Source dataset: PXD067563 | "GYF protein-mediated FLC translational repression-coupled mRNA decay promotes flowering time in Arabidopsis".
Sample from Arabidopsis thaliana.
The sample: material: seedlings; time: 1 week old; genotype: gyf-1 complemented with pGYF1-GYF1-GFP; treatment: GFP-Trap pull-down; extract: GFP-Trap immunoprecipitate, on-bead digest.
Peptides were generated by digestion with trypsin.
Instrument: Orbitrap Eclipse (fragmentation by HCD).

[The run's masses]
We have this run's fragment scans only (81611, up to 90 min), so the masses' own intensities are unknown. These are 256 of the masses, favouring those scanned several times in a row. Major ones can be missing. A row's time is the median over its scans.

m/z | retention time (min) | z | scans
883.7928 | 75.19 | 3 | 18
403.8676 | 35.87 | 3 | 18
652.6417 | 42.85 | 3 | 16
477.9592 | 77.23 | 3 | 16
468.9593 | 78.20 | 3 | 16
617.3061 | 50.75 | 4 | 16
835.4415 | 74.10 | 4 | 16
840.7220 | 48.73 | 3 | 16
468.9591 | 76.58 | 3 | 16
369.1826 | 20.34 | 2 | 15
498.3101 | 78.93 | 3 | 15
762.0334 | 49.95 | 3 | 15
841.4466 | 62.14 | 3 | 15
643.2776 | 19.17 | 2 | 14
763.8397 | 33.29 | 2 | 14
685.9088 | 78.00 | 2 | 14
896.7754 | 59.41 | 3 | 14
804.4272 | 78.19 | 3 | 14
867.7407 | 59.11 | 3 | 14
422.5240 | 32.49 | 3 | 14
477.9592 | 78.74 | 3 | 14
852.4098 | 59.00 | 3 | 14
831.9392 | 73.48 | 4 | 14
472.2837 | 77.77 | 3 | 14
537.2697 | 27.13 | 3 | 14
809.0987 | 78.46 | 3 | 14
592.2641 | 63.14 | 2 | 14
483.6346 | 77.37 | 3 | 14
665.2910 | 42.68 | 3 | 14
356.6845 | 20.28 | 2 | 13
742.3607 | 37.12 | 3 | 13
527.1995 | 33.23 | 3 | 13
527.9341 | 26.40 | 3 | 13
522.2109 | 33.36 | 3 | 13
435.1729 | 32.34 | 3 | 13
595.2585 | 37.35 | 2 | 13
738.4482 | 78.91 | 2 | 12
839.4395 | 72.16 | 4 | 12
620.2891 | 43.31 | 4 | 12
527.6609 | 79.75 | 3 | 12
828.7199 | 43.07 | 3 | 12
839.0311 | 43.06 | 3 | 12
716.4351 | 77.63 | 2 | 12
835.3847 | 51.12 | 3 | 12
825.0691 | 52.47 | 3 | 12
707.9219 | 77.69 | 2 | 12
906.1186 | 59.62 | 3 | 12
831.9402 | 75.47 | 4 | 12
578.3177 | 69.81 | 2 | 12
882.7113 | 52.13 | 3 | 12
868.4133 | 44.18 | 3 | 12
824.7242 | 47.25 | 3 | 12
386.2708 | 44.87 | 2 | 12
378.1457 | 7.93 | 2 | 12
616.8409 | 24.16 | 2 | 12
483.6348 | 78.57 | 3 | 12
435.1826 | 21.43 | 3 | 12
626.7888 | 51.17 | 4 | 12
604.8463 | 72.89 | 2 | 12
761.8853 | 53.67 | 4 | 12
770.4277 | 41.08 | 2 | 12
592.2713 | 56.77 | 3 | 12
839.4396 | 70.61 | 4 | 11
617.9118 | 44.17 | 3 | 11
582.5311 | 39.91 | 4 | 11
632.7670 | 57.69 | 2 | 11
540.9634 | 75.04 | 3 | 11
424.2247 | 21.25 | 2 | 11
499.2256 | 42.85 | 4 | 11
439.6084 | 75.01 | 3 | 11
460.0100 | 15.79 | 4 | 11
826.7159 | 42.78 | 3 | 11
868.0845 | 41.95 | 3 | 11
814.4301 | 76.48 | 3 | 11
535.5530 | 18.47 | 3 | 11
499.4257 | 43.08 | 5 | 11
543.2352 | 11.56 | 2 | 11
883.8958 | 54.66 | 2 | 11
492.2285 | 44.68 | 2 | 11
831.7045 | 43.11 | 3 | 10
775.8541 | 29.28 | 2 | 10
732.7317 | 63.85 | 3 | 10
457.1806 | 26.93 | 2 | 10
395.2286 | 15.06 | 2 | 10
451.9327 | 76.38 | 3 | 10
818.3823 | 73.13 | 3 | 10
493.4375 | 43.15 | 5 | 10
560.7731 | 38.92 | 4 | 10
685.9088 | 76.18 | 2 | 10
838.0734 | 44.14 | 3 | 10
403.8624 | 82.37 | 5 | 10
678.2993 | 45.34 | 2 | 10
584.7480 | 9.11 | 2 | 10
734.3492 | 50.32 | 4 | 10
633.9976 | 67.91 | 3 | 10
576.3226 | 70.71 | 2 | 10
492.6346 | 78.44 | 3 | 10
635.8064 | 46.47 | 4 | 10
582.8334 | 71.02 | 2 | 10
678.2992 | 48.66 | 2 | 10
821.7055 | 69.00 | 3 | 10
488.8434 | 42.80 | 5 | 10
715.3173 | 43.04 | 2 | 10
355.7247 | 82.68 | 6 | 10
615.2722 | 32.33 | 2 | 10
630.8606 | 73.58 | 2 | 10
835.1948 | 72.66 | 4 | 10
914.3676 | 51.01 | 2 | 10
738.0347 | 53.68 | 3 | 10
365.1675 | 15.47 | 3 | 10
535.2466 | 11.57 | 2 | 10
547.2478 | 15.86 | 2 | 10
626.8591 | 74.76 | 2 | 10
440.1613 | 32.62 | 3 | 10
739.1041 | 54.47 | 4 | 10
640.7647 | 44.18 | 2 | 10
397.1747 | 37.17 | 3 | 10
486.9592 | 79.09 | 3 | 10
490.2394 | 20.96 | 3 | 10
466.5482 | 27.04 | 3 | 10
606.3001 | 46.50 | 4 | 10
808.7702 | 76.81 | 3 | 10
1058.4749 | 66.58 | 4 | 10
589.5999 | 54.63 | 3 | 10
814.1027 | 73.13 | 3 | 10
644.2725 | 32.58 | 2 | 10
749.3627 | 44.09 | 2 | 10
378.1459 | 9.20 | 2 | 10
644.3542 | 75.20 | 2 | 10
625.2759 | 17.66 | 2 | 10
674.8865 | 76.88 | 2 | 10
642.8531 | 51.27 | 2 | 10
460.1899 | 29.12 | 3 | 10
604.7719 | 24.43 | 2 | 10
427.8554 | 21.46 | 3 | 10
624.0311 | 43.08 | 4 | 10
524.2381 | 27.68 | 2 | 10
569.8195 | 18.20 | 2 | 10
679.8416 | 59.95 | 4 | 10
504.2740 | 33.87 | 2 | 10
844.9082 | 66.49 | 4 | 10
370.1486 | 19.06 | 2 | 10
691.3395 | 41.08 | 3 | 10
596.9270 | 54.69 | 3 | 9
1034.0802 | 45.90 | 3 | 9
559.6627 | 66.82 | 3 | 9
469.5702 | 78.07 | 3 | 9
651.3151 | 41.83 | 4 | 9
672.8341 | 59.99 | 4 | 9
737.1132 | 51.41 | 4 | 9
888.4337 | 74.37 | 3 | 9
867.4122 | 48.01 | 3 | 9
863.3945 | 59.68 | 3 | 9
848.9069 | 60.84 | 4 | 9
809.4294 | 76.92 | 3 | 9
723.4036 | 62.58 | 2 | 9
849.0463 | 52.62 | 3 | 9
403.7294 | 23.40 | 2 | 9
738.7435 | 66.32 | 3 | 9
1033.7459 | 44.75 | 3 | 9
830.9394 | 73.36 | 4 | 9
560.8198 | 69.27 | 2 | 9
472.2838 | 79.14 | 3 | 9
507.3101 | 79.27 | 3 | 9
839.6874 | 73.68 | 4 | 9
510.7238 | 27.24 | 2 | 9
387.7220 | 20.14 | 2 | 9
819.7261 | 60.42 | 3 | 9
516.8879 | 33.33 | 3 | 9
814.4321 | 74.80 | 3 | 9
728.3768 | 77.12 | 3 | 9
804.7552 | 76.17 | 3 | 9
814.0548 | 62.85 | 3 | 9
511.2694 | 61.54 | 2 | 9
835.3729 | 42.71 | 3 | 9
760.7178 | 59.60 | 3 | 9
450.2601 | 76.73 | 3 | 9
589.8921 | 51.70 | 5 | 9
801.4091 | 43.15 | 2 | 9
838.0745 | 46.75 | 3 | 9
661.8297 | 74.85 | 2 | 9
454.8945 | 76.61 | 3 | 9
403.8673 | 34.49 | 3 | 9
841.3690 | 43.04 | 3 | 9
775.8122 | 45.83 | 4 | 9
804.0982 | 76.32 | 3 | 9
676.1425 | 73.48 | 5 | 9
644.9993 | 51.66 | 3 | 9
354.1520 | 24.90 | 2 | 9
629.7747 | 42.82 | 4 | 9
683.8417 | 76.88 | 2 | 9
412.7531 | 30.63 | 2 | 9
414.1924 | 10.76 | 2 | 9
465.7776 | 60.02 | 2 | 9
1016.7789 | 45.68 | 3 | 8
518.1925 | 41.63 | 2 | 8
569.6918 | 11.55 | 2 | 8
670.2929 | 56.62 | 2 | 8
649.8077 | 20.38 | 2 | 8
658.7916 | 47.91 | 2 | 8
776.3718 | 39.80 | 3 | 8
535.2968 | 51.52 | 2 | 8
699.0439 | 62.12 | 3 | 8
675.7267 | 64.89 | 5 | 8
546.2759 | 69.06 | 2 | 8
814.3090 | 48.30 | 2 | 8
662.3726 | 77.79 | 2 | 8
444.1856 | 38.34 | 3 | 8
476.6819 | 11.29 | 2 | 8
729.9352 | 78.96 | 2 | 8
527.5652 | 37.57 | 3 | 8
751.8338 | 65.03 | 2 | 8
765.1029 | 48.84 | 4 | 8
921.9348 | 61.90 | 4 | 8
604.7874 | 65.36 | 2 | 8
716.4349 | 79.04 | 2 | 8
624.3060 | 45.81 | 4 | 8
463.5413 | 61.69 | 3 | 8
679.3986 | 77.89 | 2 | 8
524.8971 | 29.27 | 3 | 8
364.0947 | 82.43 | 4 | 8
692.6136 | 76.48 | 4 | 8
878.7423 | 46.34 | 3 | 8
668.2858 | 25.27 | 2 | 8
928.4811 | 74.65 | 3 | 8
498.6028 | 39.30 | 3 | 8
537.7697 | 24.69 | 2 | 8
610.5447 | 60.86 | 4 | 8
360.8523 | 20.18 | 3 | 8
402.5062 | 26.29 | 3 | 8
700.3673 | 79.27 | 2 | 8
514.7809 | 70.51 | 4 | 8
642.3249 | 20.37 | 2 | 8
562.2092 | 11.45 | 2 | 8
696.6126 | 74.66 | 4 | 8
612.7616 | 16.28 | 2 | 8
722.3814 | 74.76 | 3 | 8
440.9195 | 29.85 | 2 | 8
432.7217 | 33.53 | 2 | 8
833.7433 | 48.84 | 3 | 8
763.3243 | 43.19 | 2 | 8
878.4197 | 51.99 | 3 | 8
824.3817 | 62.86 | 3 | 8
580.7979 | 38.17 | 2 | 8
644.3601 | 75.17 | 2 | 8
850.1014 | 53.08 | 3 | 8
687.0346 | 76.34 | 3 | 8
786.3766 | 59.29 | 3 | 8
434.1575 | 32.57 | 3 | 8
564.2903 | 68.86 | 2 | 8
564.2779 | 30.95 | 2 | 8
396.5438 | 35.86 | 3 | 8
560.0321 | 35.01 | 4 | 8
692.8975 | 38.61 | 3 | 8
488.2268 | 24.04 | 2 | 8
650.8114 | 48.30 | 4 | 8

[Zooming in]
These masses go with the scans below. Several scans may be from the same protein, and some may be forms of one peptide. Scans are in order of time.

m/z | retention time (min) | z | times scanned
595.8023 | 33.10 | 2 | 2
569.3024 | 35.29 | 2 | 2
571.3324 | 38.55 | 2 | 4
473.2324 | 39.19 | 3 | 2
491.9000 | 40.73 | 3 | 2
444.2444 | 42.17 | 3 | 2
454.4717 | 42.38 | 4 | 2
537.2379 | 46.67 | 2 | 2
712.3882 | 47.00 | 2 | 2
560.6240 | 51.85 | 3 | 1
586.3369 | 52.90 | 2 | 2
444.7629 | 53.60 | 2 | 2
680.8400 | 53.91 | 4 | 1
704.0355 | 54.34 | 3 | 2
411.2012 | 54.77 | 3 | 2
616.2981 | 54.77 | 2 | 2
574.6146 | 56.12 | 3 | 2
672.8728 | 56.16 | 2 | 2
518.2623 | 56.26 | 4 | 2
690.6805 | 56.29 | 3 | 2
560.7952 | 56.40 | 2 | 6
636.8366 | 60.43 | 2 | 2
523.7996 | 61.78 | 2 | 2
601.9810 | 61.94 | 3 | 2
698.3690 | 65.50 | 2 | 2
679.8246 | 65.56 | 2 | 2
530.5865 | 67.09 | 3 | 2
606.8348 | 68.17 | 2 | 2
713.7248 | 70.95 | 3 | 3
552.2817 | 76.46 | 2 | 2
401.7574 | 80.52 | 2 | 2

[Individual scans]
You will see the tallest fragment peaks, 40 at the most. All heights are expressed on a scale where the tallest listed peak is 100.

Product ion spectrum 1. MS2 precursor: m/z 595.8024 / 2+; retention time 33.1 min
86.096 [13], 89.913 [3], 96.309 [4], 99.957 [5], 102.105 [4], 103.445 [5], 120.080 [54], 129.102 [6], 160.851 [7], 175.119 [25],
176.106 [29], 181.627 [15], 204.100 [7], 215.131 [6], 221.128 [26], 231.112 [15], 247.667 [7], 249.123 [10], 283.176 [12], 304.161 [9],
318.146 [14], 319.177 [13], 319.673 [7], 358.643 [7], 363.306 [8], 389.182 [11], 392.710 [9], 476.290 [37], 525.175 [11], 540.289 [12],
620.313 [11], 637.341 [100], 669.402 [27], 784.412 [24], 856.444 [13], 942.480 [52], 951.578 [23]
Proposed peptide: FTSAFPHVER
Estimated confidence: very high
Alternative assignments: n/a
Explained peaks: immonium F (120.080), y1 (175.119), a2 (221.128), b2-H2O (231.112), b2 (249.123), y2 (304.161), b3-H2O (318.146), y5++ (319.177), b4-H2O (389.182), y6++ (392.710), y4 (540.289), y5-NH3 (620.313), y5 (637.341), y6 (784.412), y8 (942.480)

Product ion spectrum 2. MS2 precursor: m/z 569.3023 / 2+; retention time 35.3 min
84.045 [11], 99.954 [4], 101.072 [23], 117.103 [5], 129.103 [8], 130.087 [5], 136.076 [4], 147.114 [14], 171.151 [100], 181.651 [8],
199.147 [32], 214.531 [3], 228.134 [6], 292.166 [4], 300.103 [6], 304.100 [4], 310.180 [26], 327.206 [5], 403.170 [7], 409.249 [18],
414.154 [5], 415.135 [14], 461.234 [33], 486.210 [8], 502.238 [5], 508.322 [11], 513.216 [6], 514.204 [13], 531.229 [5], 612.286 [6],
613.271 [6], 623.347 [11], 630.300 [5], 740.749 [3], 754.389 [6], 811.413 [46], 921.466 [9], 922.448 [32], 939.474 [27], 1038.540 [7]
Proposed peptide: VVQGMDVVYK
Estimated confidence: very high
Alternative assignments: n/a
Explained peaks: immonium Q-NH3 (84.045), immonium Q (101.072), y1-H2O (129.103), y1-NH3 (130.087), immonium Y (136.076), y1 (147.114), a2 (171.151), b2 (199.147), y2-H2O (292.166), internal GMD (304.100), y2 (310.180), b3 (327.206), internal GMDV (403.170), y3 (409.249), y8-H2O++ (461.234), y4 (508.322), b6-H2O (612.286), b6-NH3 (613.271), y5 (623.347), b6 (630.300), y6 (754.389), y7 (811.413), y8-H2O (921.466), y8-NH3 (922.448), y8 (939.474), y9 (1038.540)

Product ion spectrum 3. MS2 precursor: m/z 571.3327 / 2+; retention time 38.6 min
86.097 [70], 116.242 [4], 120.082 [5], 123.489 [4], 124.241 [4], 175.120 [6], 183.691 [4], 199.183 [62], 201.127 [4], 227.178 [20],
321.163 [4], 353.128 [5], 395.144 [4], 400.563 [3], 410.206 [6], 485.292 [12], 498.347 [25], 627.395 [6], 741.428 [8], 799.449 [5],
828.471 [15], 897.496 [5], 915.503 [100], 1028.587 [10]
Proposed peptide: ILSSNEPILR
Estimated confidence: very high
Alternative assignments: n/a
Explained peaks: immonium L/I (86.097), y1 (175.120), a2 (199.183), internal LS (201.127), b2 (227.178), y4 (498.347), y5 (627.395), y6 (741.428), y7 (828.471), y8-H2O (897.496), y8 (915.503), y9 (1028.587)

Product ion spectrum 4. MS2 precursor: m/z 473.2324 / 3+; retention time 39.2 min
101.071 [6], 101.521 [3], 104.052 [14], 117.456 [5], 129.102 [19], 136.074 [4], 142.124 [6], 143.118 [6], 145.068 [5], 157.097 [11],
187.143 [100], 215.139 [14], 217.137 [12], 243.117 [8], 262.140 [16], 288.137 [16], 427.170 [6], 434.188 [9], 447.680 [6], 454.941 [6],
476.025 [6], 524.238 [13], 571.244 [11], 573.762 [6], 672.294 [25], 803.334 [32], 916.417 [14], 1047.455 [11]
Proposed peptide: TIGVMIMTHGDDK
Estimated confidence: very high
Alternative assignments: n/a
Explained peaks: immonium M (104.052), y1-H2O (129.102), internal GV (157.097), a2 (187.143), b2 (215.139), y2 (262.140), internal GVM (288.137), y4 (434.188), y9++ (524.238), y5 (571.244), y10++ (573.762), y6 (672.294), y7 (803.334), y8 (916.417), y9 (1047.455)

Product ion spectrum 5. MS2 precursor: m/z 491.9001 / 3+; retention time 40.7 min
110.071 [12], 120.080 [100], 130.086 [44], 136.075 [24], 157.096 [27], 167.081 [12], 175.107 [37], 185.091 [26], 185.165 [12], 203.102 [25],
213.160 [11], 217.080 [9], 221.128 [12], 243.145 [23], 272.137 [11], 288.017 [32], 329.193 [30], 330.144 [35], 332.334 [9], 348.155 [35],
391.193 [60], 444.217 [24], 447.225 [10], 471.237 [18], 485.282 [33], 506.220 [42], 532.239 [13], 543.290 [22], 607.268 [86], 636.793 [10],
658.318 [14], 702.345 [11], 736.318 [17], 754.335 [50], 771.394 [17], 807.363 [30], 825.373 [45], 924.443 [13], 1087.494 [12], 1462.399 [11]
Proposed peptide: TTPSYVAFTDSER
Estimated confidence: very high
Alternative assignments: n/a
Explained peaks: immonium F (120.080), immonium Y (136.075), a2 (175.107), b2-H2O (185.091), b2 (203.102), internal TD (217.080), internal PSY-H2O (330.144), internal PSY (348.155), y3 (391.193), internal PSYV (447.225), y4 (506.220), b5-H2O (532.239), y5 (607.268), b7-H2O (702.345), y6-H2O (736.318), y6 (754.335), y7-H2O (807.363), y7 (825.373), y8 (924.443)

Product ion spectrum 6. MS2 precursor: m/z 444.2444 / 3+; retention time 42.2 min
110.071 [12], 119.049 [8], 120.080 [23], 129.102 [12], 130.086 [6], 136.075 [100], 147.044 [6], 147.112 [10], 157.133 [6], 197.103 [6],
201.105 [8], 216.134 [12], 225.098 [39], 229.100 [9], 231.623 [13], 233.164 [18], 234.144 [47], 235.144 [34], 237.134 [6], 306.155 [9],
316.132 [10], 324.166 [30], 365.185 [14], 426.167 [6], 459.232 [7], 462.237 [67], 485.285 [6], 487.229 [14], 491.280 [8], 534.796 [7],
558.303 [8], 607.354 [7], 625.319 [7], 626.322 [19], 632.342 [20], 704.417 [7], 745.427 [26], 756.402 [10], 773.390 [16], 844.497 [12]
Proposed peptide: YVSHVLGLPMSK
Estimated confidence: very high
Alternative assignments: n/a
Explained peaks: immonium H (110.071), y1-H2O (129.102), y1-NH3 (130.086), immonium Y (136.075), y1 (147.112), internal SH-CO (197.103), internal PM-CO (201.105), y2-H2O (216.134), internal SH (225.098), internal PM (229.100), y4++ (231.623), y2 (234.144), a2 (235.144), internal HV (237.134), internal VSH-H2O (306.155), internal PMS (316.132), internal VSH (324.166), y3 (365.185), a4 (459.232), y4 (462.237), b4 (487.229), y9++ (491.280), y10++ (534.796), y6 (632.342), y7 (745.427), b7 (756.402), y8 (844.497)

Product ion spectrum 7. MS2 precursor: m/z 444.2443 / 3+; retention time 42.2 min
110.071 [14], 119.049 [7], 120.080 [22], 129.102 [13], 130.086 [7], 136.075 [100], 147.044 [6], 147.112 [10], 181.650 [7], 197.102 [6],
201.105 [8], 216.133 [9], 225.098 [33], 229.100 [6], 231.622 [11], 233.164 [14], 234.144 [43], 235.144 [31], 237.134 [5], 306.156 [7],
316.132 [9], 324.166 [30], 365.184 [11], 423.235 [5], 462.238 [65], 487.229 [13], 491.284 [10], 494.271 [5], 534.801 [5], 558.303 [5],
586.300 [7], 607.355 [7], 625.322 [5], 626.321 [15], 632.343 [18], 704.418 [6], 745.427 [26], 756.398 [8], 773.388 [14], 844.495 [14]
The same precursor as scan 6 and at about the same time. The peaks in common include that scan's y3, y4, y4++, y6, y7, y8, y9++ and y10++.
Proposed peptide: YVSHVLGLPMSK
Estimated confidence: very high
Alternative assignments: n/a
Explained peaks: immonium H (110.071), y1-H2O (129.102), y1-NH3 (130.086), immonium Y (136.075), y1 (147.112), internal SH-CO (197.102), internal PM-CO (201.105), y2-H2O (216.133), internal SH (225.098), internal PM (229.100), y4++ (231.622), y2 (234.144), a2 (235.144), internal HV (237.134), internal VSH-H2O (306.156), internal PMS (316.132), internal VSH (324.166), y3 (365.184), internal VSHV (423.235), y4 (462.238), b4 (487.229), y9++ (491.284), y10++ (534.801), a5 (558.303), b5 (586.300), y6 (632.343), y7 (745.427), b7 (756.398), y8 (844.495)

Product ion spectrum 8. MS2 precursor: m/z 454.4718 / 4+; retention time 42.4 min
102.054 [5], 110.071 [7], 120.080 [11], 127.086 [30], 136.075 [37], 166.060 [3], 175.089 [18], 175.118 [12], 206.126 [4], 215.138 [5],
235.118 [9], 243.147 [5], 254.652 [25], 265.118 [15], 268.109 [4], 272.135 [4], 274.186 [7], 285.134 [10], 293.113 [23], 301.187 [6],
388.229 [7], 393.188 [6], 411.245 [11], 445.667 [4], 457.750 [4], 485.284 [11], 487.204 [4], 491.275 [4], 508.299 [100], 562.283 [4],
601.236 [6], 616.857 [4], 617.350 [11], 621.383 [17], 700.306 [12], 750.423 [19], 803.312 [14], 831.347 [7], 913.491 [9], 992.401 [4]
Proposed peptide: AMFHSDNVYEIPHVR
Estimated confidence: very high
Alternative assignments: n/a
Explained peaks: immonium E (102.054), immonium H (110.071), immonium F (120.080), immonium Y (136.075), a2 (175.089), y1 (175.118), y3++ (206.126), internal PH (235.118), y4++ (254.652), internal YE-CO (265.118), y2 (274.186), internal FH (285.134), internal YE (293.113), y3 (411.245), y4-NH3 (491.275), y4 (508.299), y5 (621.383), y6 (750.423), b7 (803.312), y7 (913.491)

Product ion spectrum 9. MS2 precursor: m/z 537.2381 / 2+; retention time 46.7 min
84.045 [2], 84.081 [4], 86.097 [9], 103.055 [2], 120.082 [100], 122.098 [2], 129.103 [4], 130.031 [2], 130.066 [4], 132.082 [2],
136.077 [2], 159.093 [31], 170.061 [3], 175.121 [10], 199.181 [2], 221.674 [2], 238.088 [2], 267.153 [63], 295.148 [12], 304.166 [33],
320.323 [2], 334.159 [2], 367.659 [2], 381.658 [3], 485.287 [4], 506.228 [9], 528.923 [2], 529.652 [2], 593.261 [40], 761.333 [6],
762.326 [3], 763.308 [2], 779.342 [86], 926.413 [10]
Proposed peptide: FFWSSDER
Estimated confidence: very high
Alternative assignments: n/a
Explained peaks: immonium E-H2O (84.045), immonium F (120.082), immonium W (159.093), y1 (175.121), a2 (267.153), b2 (295.148), y2 (304.166), internal FW (334.159), y6-NH3++ (381.658), y4 (506.228), y5 (593.261), y6-H2O (761.333), y6 (779.342), y7 (926.413)

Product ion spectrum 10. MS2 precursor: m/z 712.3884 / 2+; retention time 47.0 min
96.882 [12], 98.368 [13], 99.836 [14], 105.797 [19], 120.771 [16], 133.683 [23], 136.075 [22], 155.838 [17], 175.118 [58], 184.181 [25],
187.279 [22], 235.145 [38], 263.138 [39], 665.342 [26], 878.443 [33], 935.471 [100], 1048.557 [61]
Proposed peptide: YVIIGGGVAGGYAAR
Estimated confidence: high
Alternative assignments: n/a
Explained peaks: immonium Y (136.075), y1 (175.118), a2 (235.145), b2 (263.138), y7 (665.342), y10 (878.443), y11 (935.471), y12 (1048.557)

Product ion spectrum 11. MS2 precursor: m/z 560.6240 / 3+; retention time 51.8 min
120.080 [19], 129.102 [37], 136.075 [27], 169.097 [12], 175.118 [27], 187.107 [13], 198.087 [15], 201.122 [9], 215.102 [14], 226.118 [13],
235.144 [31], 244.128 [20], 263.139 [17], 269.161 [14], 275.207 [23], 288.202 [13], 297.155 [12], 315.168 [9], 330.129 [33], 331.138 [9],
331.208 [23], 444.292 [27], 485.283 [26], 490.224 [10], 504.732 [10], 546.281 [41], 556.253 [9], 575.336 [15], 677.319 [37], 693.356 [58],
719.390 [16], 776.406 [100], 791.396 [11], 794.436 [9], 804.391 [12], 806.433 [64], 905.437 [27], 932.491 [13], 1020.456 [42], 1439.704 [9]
Proposed peptide: YVLDQQGVGGSMIGVR via the M+1 peak
Estimated confidence: very high
Alternative assignments: n/a
Explained peaks: immonium Y (136.075), y1 (175.118), a2 (235.144), b2 (263.139), y3 (331.208), y4 (444.292), y5 (575.336), y7 (719.390), y8 (776.406), b7 (804.391), y10 (932.491)

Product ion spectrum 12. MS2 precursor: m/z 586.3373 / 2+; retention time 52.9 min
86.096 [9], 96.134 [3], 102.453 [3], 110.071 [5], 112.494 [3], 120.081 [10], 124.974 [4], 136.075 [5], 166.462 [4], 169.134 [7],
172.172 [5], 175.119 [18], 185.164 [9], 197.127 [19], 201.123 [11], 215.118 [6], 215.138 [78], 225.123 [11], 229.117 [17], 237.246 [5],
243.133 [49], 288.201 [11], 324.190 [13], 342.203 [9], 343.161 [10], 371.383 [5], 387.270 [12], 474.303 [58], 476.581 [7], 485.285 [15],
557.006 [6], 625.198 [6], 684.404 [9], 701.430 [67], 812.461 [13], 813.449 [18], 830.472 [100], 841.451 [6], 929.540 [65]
Proposed peptide: ELVENLSVLR
Estimated confidence: very high
Alternative assignments: n/a
Explained peaks: immonium L/I (86.096), y1 (175.119), internal LS (201.123), a2 (215.138), b2-H2O (225.123), internal VE (229.117), b2 (243.133), y2 (288.201), b3-H2O (324.190), b3 (342.203), internal VEN (343.161), y3 (387.270), y4 (474.303), y6-NH3 (684.404), y6 (701.430), y7-H2O (812.461), y7-NH3 (813.449), y7 (830.472), y8 (929.540)

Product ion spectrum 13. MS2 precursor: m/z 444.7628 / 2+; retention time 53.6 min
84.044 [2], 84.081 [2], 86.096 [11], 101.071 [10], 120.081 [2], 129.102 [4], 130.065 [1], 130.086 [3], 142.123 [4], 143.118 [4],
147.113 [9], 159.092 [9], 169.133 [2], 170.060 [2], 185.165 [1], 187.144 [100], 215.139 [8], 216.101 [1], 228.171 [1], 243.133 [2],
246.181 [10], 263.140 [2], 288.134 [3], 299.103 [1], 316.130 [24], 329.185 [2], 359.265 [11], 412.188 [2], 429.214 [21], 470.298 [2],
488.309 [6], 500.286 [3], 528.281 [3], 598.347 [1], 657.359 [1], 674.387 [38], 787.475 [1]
Proposed peptide: TIWELVK
Estimated confidence: very high
Alternative assignments: n/a
Explained peaks: immonium E-H2O (84.044), immonium K-NH3 (84.081), immonium L/I (86.096), y1-H2O (129.102), y1-NH3 (130.086), y1 (147.113), immonium W (159.092), a2 (187.144), b2 (215.139), y2-H2O (228.171), internal EL (243.133), y2 (246.181), internal WE-CO (288.134), internal WE (316.130), y5-NH3++ (329.185), y3 (359.265), internal IWE (429.214), y4-H2O (470.298), y4 (488.309), internal WELV (528.281), y5-NH3 (657.359), y5 (674.387), y6 (787.475)

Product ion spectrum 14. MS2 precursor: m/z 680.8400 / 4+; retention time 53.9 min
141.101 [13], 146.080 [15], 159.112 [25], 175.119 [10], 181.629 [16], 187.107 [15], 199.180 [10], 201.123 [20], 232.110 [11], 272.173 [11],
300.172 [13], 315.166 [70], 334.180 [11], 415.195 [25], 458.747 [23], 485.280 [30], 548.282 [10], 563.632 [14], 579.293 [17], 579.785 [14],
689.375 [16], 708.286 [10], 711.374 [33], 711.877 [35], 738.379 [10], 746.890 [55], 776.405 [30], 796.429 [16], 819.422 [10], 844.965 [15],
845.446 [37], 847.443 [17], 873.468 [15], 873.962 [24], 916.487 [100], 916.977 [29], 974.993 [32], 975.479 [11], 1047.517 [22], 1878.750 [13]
Proposed peptide: LWDINMDSGPVASYQVHEHLRPR
Estimated confidence: high
Alternative assignments: n/a
Explained peaks: y1 (175.119), y2 (272.173), b2 (300.172), b3 (415.195), y14+++ (563.632), y11++ (711.374), y11++ M+1 (711.877), y12-NH3++ (738.379), y12++ (746.890), y13++ (796.429), y14++ (844.965), y15++ (873.468), y15++ M+1 (873.962), y16++ (916.977)

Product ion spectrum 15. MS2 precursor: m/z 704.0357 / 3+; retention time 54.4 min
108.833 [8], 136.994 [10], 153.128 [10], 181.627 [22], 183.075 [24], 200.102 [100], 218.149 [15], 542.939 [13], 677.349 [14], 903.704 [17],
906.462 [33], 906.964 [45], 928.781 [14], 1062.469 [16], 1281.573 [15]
Proposed peptide: AQVPGTTQDHLQIFNIEAK
Estimated confidence: low
Alternative assignments: n/a
Explained peaks: b2-NH3 (183.075), b2 (200.102), y2 (218.149), y16++ (906.462), y16++ M+1 (906.964)

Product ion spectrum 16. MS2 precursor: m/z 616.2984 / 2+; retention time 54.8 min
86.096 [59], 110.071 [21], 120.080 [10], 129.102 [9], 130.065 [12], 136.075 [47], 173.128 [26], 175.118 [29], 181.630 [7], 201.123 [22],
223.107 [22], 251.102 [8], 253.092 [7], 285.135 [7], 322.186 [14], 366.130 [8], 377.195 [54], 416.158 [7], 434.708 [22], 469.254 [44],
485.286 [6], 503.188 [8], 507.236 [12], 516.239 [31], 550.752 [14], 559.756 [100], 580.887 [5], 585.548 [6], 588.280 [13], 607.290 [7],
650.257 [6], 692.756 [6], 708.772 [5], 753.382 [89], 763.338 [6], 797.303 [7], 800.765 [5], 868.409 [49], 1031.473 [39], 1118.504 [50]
Proposed peptide: ISYDHFFFR
Estimated confidence: very high
Alternative assignments: n/a
Explained peaks: immonium L/I (86.096), immonium H (110.071), immonium F (120.080), immonium Y (136.075), a2 (173.128), y1 (175.118), b2 (201.123), internal SY-CO (223.107), internal SY (251.102), internal DH (253.092), internal HF (285.135), y2 (322.186), internal SYD (366.130), y5++ (377.195), internal YDH (416.158), y6++ (434.708), y3 (469.254), internal SYDH (503.188), y7-H2O++ (507.236), y7++ (516.239), y8-H2O++ (550.752), y8++ (559.756), parent-H2O++ (607.290), y5 (753.382), b6 (763.338), y6 (868.409), y7 (1031.473), y8 (1118.504)

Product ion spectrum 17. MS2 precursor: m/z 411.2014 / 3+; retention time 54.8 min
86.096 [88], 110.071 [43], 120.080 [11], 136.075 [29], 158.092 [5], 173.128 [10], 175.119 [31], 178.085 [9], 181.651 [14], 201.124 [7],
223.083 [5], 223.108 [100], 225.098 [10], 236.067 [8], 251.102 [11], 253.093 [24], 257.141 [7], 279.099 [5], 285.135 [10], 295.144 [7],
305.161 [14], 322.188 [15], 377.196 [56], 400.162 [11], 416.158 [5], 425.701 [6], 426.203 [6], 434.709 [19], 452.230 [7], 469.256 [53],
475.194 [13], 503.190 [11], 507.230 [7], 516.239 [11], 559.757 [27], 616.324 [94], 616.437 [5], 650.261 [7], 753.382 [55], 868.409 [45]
The same neutral mass as scan 16, at another charge and at about the same time. Shared peaks include that scan's y2, y3, y5, y5++, y6, y6++, y7++ and y8++.
Proposed peptide: ISYDHFFFR
Estimated confidence: very high
Alternative assignments: n/a
Explained peaks: immonium L/I (86.096), immonium H (110.071), immonium F (120.080), immonium Y (136.075), y1-NH3 (158.092), a2 (173.128), y1 (175.119), b2 (201.124), internal SY-CO (223.108), internal DH-CO (225.098), internal SY (251.102), internal DH (253.093), internal HF-CO (257.141), internal YD (279.099), internal HF (285.135), internal FF (295.144), y2-NH3 (305.161), y2 (322.188), y5++ (377.196), internal DHF (400.162), internal YDH (416.158), y6-H2O++ (425.701), y6-H2O++ M+1 (426.203), y6++ (434.709), y3-NH3 (452.230), y3 (469.256), internal SYDH (503.190), y7-H2O++ (507.230), y7++ (516.239), y8++ (559.757), y4 (616.324), y5 (753.382), y6 (868.409)

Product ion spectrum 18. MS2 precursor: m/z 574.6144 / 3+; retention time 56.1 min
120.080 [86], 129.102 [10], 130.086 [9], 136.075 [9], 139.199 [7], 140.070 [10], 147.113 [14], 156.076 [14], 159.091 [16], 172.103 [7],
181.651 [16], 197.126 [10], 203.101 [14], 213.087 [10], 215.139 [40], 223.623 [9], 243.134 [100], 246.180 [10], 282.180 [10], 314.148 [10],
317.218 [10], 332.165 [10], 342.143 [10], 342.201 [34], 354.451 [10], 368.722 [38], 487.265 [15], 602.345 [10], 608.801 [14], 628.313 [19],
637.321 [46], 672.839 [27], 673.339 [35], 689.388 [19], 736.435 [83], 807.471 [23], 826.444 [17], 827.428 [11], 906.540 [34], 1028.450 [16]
Proposed peptide: ETFAGGWFHSGDIAVK
Estimated confidence: very high
Alternative assignments: n/a
Explained peaks: immonium F (120.080), y1-H2O (129.102), y1-NH3 (130.086), y1 (147.113), immonium W (159.091), a2 (203.101), b2-H2O (213.087), y2 (246.180), y3 (317.218), y9++ (487.265), y6 (602.345), y11++ (608.801), y12-H2O++ (628.313), y12++ (637.321), y13++ (672.839), y13++ M+1 (673.339), y7 (689.388), y8 (826.444)

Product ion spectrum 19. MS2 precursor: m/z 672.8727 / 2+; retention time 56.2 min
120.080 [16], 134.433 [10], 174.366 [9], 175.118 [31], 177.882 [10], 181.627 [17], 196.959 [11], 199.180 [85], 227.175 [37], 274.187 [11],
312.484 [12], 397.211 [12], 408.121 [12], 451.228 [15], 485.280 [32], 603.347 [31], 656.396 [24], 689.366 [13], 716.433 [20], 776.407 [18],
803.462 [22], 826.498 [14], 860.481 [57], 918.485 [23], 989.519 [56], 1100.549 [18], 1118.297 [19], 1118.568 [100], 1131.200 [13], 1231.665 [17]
Proposed peptide: ILEEGSLSELVR
Estimated confidence: very high
Alternative assignments: n/a
Explained peaks: y1 (175.118), a2 (199.180), b2 (227.175), y2 (274.187), y5 (603.347), y6 (716.433), y7 (803.462), y8 (860.481), y9 (989.519), y10-H2O (1100.549), y10 (1118.568), y11 (1231.665)

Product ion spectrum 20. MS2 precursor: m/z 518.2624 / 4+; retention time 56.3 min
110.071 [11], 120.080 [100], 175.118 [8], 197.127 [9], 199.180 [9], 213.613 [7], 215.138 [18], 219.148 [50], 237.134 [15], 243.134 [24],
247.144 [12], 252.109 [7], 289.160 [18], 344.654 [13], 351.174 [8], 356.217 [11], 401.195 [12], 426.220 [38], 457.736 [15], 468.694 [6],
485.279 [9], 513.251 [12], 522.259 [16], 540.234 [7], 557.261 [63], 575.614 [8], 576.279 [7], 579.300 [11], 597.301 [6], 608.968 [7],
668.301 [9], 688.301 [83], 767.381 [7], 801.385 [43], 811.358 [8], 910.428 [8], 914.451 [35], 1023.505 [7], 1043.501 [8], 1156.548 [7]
Proposed peptide: FVVHNTSELELLMMHNR
Estimated confidence: very high
Alternative assignments: n/a
Explained peaks: immonium H (110.071), immonium F (120.080), y1 (175.118), y3++ (213.613), internal EL-CO (215.138), a2 (219.148), internal VH (237.134), internal EL (243.134), b2 (247.144), internal HN (252.109), y2 (289.160), y5++ (344.654), internal VHN (351.174), internal LEL (356.217), y6++ (401.195), y3 (426.220), y7++ (457.736), y8-H2O++ (513.251), y8++ (522.259), y4-NH3 (540.234), y4 (557.261), y14+++ (575.614), b5-H2O (579.300), y5 (688.301), b7-H2O (767.381), y6 (801.385), y8 (1043.501), b10 (1156.548)

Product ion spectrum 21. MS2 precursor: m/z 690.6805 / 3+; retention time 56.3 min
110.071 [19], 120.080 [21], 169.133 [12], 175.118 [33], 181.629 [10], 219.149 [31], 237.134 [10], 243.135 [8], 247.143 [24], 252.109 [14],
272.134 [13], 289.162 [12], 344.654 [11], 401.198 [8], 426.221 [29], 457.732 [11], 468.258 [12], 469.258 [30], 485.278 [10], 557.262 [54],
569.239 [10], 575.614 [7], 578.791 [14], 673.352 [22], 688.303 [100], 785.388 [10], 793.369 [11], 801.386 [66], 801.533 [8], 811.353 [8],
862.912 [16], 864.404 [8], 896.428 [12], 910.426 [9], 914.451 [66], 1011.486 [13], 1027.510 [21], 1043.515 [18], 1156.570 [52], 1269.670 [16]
The same neutral mass as scan 20, in a different charge state and at about the same time. Recurring here: scan 20's y4, y5, y5++, y6, y6++, y7++, y8 and y14+++.
Proposed peptide: FVVHNTSELELLMMHNR
Estimated confidence: very high
Alternative assignments: n/a
Explained peaks: immonium H (110.071), immonium F (120.080), y1 (175.118), a2 (219.149), internal VH (237.134), internal EL (243.135), b2 (247.143), internal HN (252.109), y2-NH3 (272.134), y2 (289.162), y5++ (344.654), y6++ (401.198), y3 (426.221), y7++ (457.732), y4 (557.262), y14+++ (575.614), b10++ (578.791), y5 (688.303), b7 (785.388), y6 (801.386), y14++ (862.912), b8-H2O (896.428), b8 (914.451), b9 (1027.510), y8 (1043.515), b10 (1156.570), b11 (1269.670)

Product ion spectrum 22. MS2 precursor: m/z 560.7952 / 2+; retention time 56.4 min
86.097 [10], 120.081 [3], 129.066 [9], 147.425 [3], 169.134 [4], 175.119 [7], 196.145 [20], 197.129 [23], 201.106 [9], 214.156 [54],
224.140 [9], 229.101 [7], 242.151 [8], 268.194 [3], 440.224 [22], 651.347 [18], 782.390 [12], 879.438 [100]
Proposed peptide: QIPMSFLER
Estimated confidence: very high
Alternative assignments: n/a
Explained peaks: immonium L/I (86.097), immonium F (120.081), y1 (175.119), internal PM-CO (201.106), a2 (214.156), b2-H2O (224.140), internal PM (229.101), b2 (242.151), y7++ (440.224), y5 (651.347), y6 (782.390), y7 (879.438)

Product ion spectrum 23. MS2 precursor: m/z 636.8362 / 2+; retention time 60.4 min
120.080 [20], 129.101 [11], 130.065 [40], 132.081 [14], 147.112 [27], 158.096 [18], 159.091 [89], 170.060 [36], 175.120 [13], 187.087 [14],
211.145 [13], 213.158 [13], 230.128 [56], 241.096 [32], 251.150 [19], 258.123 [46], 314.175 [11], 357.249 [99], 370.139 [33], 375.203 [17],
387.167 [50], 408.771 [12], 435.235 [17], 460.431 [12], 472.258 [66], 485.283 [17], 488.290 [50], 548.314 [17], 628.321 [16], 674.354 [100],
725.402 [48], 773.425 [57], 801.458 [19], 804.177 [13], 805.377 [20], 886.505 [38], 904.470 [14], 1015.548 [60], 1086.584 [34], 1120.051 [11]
Proposed peptide: WAELVGEMPLK
Estimated confidence: high
Alternative assignments: n/a
Explained peaks: y1-H2O (129.101), y1 (147.112), immonium W (159.091), internal PL (211.145), internal LV (213.158), a2 (230.128), b2 (258.123), y3 (357.249), b3 (387.167), y4 (488.290), parent-NH3++ (628.321), y6 (674.354), y7 (773.425), y8 (886.505), y9 (1015.548), y10 (1086.584)

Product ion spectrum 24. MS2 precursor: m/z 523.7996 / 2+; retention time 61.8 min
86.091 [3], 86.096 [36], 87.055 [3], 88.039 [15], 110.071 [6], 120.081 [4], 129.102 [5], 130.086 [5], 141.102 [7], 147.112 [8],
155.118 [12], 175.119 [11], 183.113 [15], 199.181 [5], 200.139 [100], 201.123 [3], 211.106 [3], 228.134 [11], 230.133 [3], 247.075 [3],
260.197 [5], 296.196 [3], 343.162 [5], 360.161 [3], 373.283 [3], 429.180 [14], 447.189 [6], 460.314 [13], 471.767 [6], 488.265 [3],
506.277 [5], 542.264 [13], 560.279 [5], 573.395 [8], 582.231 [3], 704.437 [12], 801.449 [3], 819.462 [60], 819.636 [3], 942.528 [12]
Proposed peptide: NIDMISLIK
Estimated confidence: very high
Alternative assignments: n/a
Explained peaks: immonium L/I (86.096), a1 (87.055), immonium D (88.039), y1-H2O (129.102), y1-NH3 (130.086), y1 (147.112), internal IS-H2O (183.113), a2 (200.139), internal IS (201.123), b2-NH3 (211.106), b2 (228.134), internal DM (247.075), y2 (260.197), b3 (343.162), internal IDM (360.161), y3 (373.283), internal DMIS (447.189), y4 (460.314), y5 (573.395), y6 (704.437), y7-H2O (801.449), y7 (819.462)

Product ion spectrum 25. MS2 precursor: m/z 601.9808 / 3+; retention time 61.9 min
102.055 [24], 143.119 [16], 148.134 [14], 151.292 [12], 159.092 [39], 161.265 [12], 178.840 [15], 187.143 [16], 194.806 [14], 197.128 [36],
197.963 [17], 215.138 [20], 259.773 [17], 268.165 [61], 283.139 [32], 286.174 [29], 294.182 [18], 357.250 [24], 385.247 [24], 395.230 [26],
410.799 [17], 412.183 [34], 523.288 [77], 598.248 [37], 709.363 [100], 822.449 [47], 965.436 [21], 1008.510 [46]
Proposed peptide: ITAVPANEGEIWGATFK
Estimated confidence: very high
Alternative assignments: n/a
Explained peaks: immonium E (102.055), immonium W (159.092), a2 (187.143), b2-H2O (197.128), b2 (215.138), b3-H2O (268.165), internal PAN (283.139), b3 (286.174), y2 (294.182), a4 (357.250), b4 (385.247), y3 (395.230), internal PANE (412.183), y5 (523.288), internal PANEGE (598.248), y6 (709.363), y7 (822.449), y9 (1008.510)

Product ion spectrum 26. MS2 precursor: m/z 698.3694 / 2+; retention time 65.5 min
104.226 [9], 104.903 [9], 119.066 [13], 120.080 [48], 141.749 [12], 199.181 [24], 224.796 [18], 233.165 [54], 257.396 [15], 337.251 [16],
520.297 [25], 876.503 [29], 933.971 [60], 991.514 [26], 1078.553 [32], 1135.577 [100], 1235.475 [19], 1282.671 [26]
Proposed peptide: IFGSDGSVITMLR
Estimated confidence: very high
Alternative assignments: n/a
Explained peaks: immonium F (120.080), a2 (233.165), y4 (520.297), y8 (876.503), y9 (991.514), y10 (1078.553), y11 (1135.577), y12 (1282.671)

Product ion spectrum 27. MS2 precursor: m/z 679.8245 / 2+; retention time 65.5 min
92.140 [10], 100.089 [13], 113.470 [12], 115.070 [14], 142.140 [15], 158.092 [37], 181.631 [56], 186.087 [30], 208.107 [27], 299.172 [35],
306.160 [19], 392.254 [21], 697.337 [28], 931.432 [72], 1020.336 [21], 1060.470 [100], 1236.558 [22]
Proposed peptide: NALESFVYEMR
Estimated confidence: very high
Alternative assignments: n/a
Explained peaks: a2 (158.092), b2 (186.087), b3 (299.172), y2 (306.160), y5 (697.337), y7 (931.432), y8 (1060.470)

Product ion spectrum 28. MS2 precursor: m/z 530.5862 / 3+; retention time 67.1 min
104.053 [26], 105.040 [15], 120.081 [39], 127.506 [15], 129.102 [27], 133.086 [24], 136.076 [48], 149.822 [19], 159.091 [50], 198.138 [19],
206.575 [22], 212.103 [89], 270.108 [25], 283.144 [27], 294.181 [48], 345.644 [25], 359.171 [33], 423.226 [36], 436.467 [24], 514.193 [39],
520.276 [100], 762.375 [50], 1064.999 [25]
Proposed peptide: YFWTMVNQPEFK
Estimated confidence: high
Alternative assignments: n/a
Explained peaks: immonium M (104.053), immonium F (120.081), y1-H2O (129.102), immonium Y (136.076), immonium W (159.091), a2 (283.144), y2 (294.181), y3 (423.226), y4 (520.276), y6 (762.375)

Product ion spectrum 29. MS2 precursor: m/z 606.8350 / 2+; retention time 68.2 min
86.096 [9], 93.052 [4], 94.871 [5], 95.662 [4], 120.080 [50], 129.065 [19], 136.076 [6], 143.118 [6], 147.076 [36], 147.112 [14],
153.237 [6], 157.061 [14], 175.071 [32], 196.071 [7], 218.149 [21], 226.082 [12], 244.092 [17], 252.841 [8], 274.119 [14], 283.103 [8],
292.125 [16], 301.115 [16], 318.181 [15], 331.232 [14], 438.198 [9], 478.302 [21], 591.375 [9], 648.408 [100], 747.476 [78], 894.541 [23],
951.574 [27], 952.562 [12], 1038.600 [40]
Proposed peptide: SSSGFVGLFLAK
Estimated confidence: very high
Alternative assignments: n/a
Explained peaks: immonium L/I (86.096), immonium F (120.080), a2 (147.076), y1 (147.112), b2-H2O (157.061), b2 (175.071), y2 (218.149), b3-H2O (244.092), b4-H2O (301.115), internal GLF (318.181), y3 (331.232), y4 (478.302), y5 (591.375), y6 (648.408), y7 (747.476), y8 (894.541), y9 (951.574), y10 (1038.600)

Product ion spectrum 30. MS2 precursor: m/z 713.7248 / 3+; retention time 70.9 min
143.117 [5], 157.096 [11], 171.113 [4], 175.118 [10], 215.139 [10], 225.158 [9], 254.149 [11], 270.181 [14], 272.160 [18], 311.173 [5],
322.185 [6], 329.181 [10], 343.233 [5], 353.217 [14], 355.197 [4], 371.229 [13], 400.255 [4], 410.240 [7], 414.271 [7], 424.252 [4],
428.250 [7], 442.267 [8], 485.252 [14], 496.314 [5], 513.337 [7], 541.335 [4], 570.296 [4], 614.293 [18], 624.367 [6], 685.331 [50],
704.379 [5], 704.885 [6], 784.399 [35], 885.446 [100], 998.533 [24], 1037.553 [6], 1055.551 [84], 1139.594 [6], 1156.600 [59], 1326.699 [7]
Proposed peptide: unidentified
A peptide near this m/z would explain some peaks: VGLTGLTVAEYFR (2+, m/z 713.39): b2 (157.096), y1 (175.118), b3 (270.181), y2 (322.185), b4 (371.229), b5 (428.250), y3 (485.252), b6 (541.335), y4 (614.293), y5 (685.331), y6 (784.399), y7 (885.446), y8 (998.533), y9 (1055.551), y10 (1156.600), y12 (1326.699)

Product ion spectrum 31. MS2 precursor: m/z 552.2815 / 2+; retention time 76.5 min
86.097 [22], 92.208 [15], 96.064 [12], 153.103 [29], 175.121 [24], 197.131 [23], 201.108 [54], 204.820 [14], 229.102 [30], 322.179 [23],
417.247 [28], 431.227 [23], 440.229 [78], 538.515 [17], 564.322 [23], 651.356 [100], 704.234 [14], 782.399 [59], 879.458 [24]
Relative to scan 22, this peptide measures about 17.03 Da lighter. Shared peaks include scan 22's y1, y5, y6, y7 and y7++.
Proposed peptide: (pyro)-QIPMSFLER
Estimated confidence: very high
Alternative assignments: n/a
Explained peaks: immonium L/I (86.097), y1 (175.121), a2 (197.131), internal PM-CO (201.108), internal PM (229.102), b3 (322.179), y3 (417.247), y7-H2O++ (431.227), y7++ (440.229), y4 (564.322), y5 (651.356), y6 (782.399), y7 (879.458)

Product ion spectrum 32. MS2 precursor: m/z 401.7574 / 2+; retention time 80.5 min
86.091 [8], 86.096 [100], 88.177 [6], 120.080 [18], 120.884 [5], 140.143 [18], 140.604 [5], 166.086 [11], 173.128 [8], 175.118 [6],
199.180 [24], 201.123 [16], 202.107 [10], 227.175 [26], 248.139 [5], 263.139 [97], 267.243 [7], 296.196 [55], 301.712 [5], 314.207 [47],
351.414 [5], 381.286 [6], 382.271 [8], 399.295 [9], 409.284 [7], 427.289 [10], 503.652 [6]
Proposed peptide: ILSLLPF
Estimated confidence: high
Alternative assignments: n/a
Explained peaks: immonium L/I (86.096), immonium F (120.080), y1 (166.086), internal LS-CO (173.128), a2 (199.180), internal LS (201.123), b2 (227.175), y2 (263.139), b3-H2O (296.196), b3 (314.207), a4 (399.295), b4-H2O (409.284), b4 (427.289)

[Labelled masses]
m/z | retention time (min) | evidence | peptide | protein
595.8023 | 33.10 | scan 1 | FTSAFPHVER | At1g57720
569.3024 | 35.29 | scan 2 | VVQGMDVVYK | CYP19-4
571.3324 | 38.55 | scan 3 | ILSSNEPILR | FAH
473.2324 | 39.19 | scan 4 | TIGVMIMTHGDDK | At3g62120
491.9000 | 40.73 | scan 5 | TTPSYVAFTDSER | HSP70-3 (or a close relative)
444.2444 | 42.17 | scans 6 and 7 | YVSHVLGLPMSK | XDH1 (or a close relative)
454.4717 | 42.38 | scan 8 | AMFHSDNVYEIPHVR | XDH1 (or a close relative)
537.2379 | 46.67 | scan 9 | FFWSSDER | At3g58140
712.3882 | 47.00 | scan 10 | YVIIGGGVAGGYAAR | MDAR3
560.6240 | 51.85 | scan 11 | YVLDQQGVGGSMIGVR via the M+1 peak | hypothetical protein (A0A7G2EEC1)
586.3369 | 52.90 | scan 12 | ELVENLSVLR | G6PD1 (or a close relative)
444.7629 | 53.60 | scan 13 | TIWELVK | 2-oxoadipate dioxygenase/decarboxylase (A0A7G2DTF4)
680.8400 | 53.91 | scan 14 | LWDINMDSGPVASYQVHEHLRPR | PP2AB2
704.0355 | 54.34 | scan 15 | AQVPGTTQDHLQIFNIEAK (uncertain) | CHC2 (or a close relative), if the peptide is right
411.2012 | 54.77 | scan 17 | ISYDHFFFR | 2-oxoadipate dioxygenase/decarboxylase (A0A7G2DTF4)
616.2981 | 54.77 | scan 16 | ISYDHFFFR | 2-oxoadipate dioxygenase/decarboxylase (A0A7G2DTF4)
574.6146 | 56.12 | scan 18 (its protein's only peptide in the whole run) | ETFAGGWFHSGDIAVK | AAE7 (rests on one peptide)
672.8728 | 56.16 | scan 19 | ILEEGSLSELVR | XYLA
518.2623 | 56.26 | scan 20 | FVVHNTSELELLMMHNR | RPL32A
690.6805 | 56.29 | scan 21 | FVVHNTSELELLMMHNR | RPL32A
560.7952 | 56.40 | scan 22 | QIPMSFLER | VAMP721
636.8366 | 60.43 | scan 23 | WAELVGEMPLK | -
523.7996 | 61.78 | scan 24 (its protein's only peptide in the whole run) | NIDMISLIK | MUK11.15 (rests on one peptide)
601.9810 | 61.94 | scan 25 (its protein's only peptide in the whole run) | ITAVPANEGEIWGATFK | hypothetical protein (A0A178UAU4) (rests on one peptide)
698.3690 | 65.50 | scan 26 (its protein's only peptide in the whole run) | IFGSDGSVITMLR | PBP1 (or a close relative) (rests on one peptide)
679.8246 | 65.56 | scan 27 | NALESFVYEMR | HSP70-16
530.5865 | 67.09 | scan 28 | YFWTMVNQPEFK | At1g57720
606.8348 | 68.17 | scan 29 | SSSGFVGLFLAK | XDH1 (or a close relative)
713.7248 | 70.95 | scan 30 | not assigned | -
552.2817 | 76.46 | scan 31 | (pyro)-QIPMSFLER | VAMP721
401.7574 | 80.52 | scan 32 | ILSLLPF | rps18 (or a close relative)

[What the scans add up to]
- Scans 1 and 28: 2 peptides of Probable elongation factor 1-gamma 2 (At1g57720, Q9FVT2). These scans cover residues 179-200 of its 413 residues.
- Scans 6, 7, 8 and 29: 3 peptides of Xanthine dehydrogenase 1 (XDH1, Q8GUQ8). These scans cover residues 652-663, 804-815 and 910-924 of its 1361 residues. Each could also come from a close relative.
- Scans 13, 16 and 17: 2 peptides of 2-oxoadipate dioxygenase/decarboxylase (AT9943_LOCUS2270, A0A7G2DTF4). These scans cover residues 40-46 and 53-61 of its 622 residues.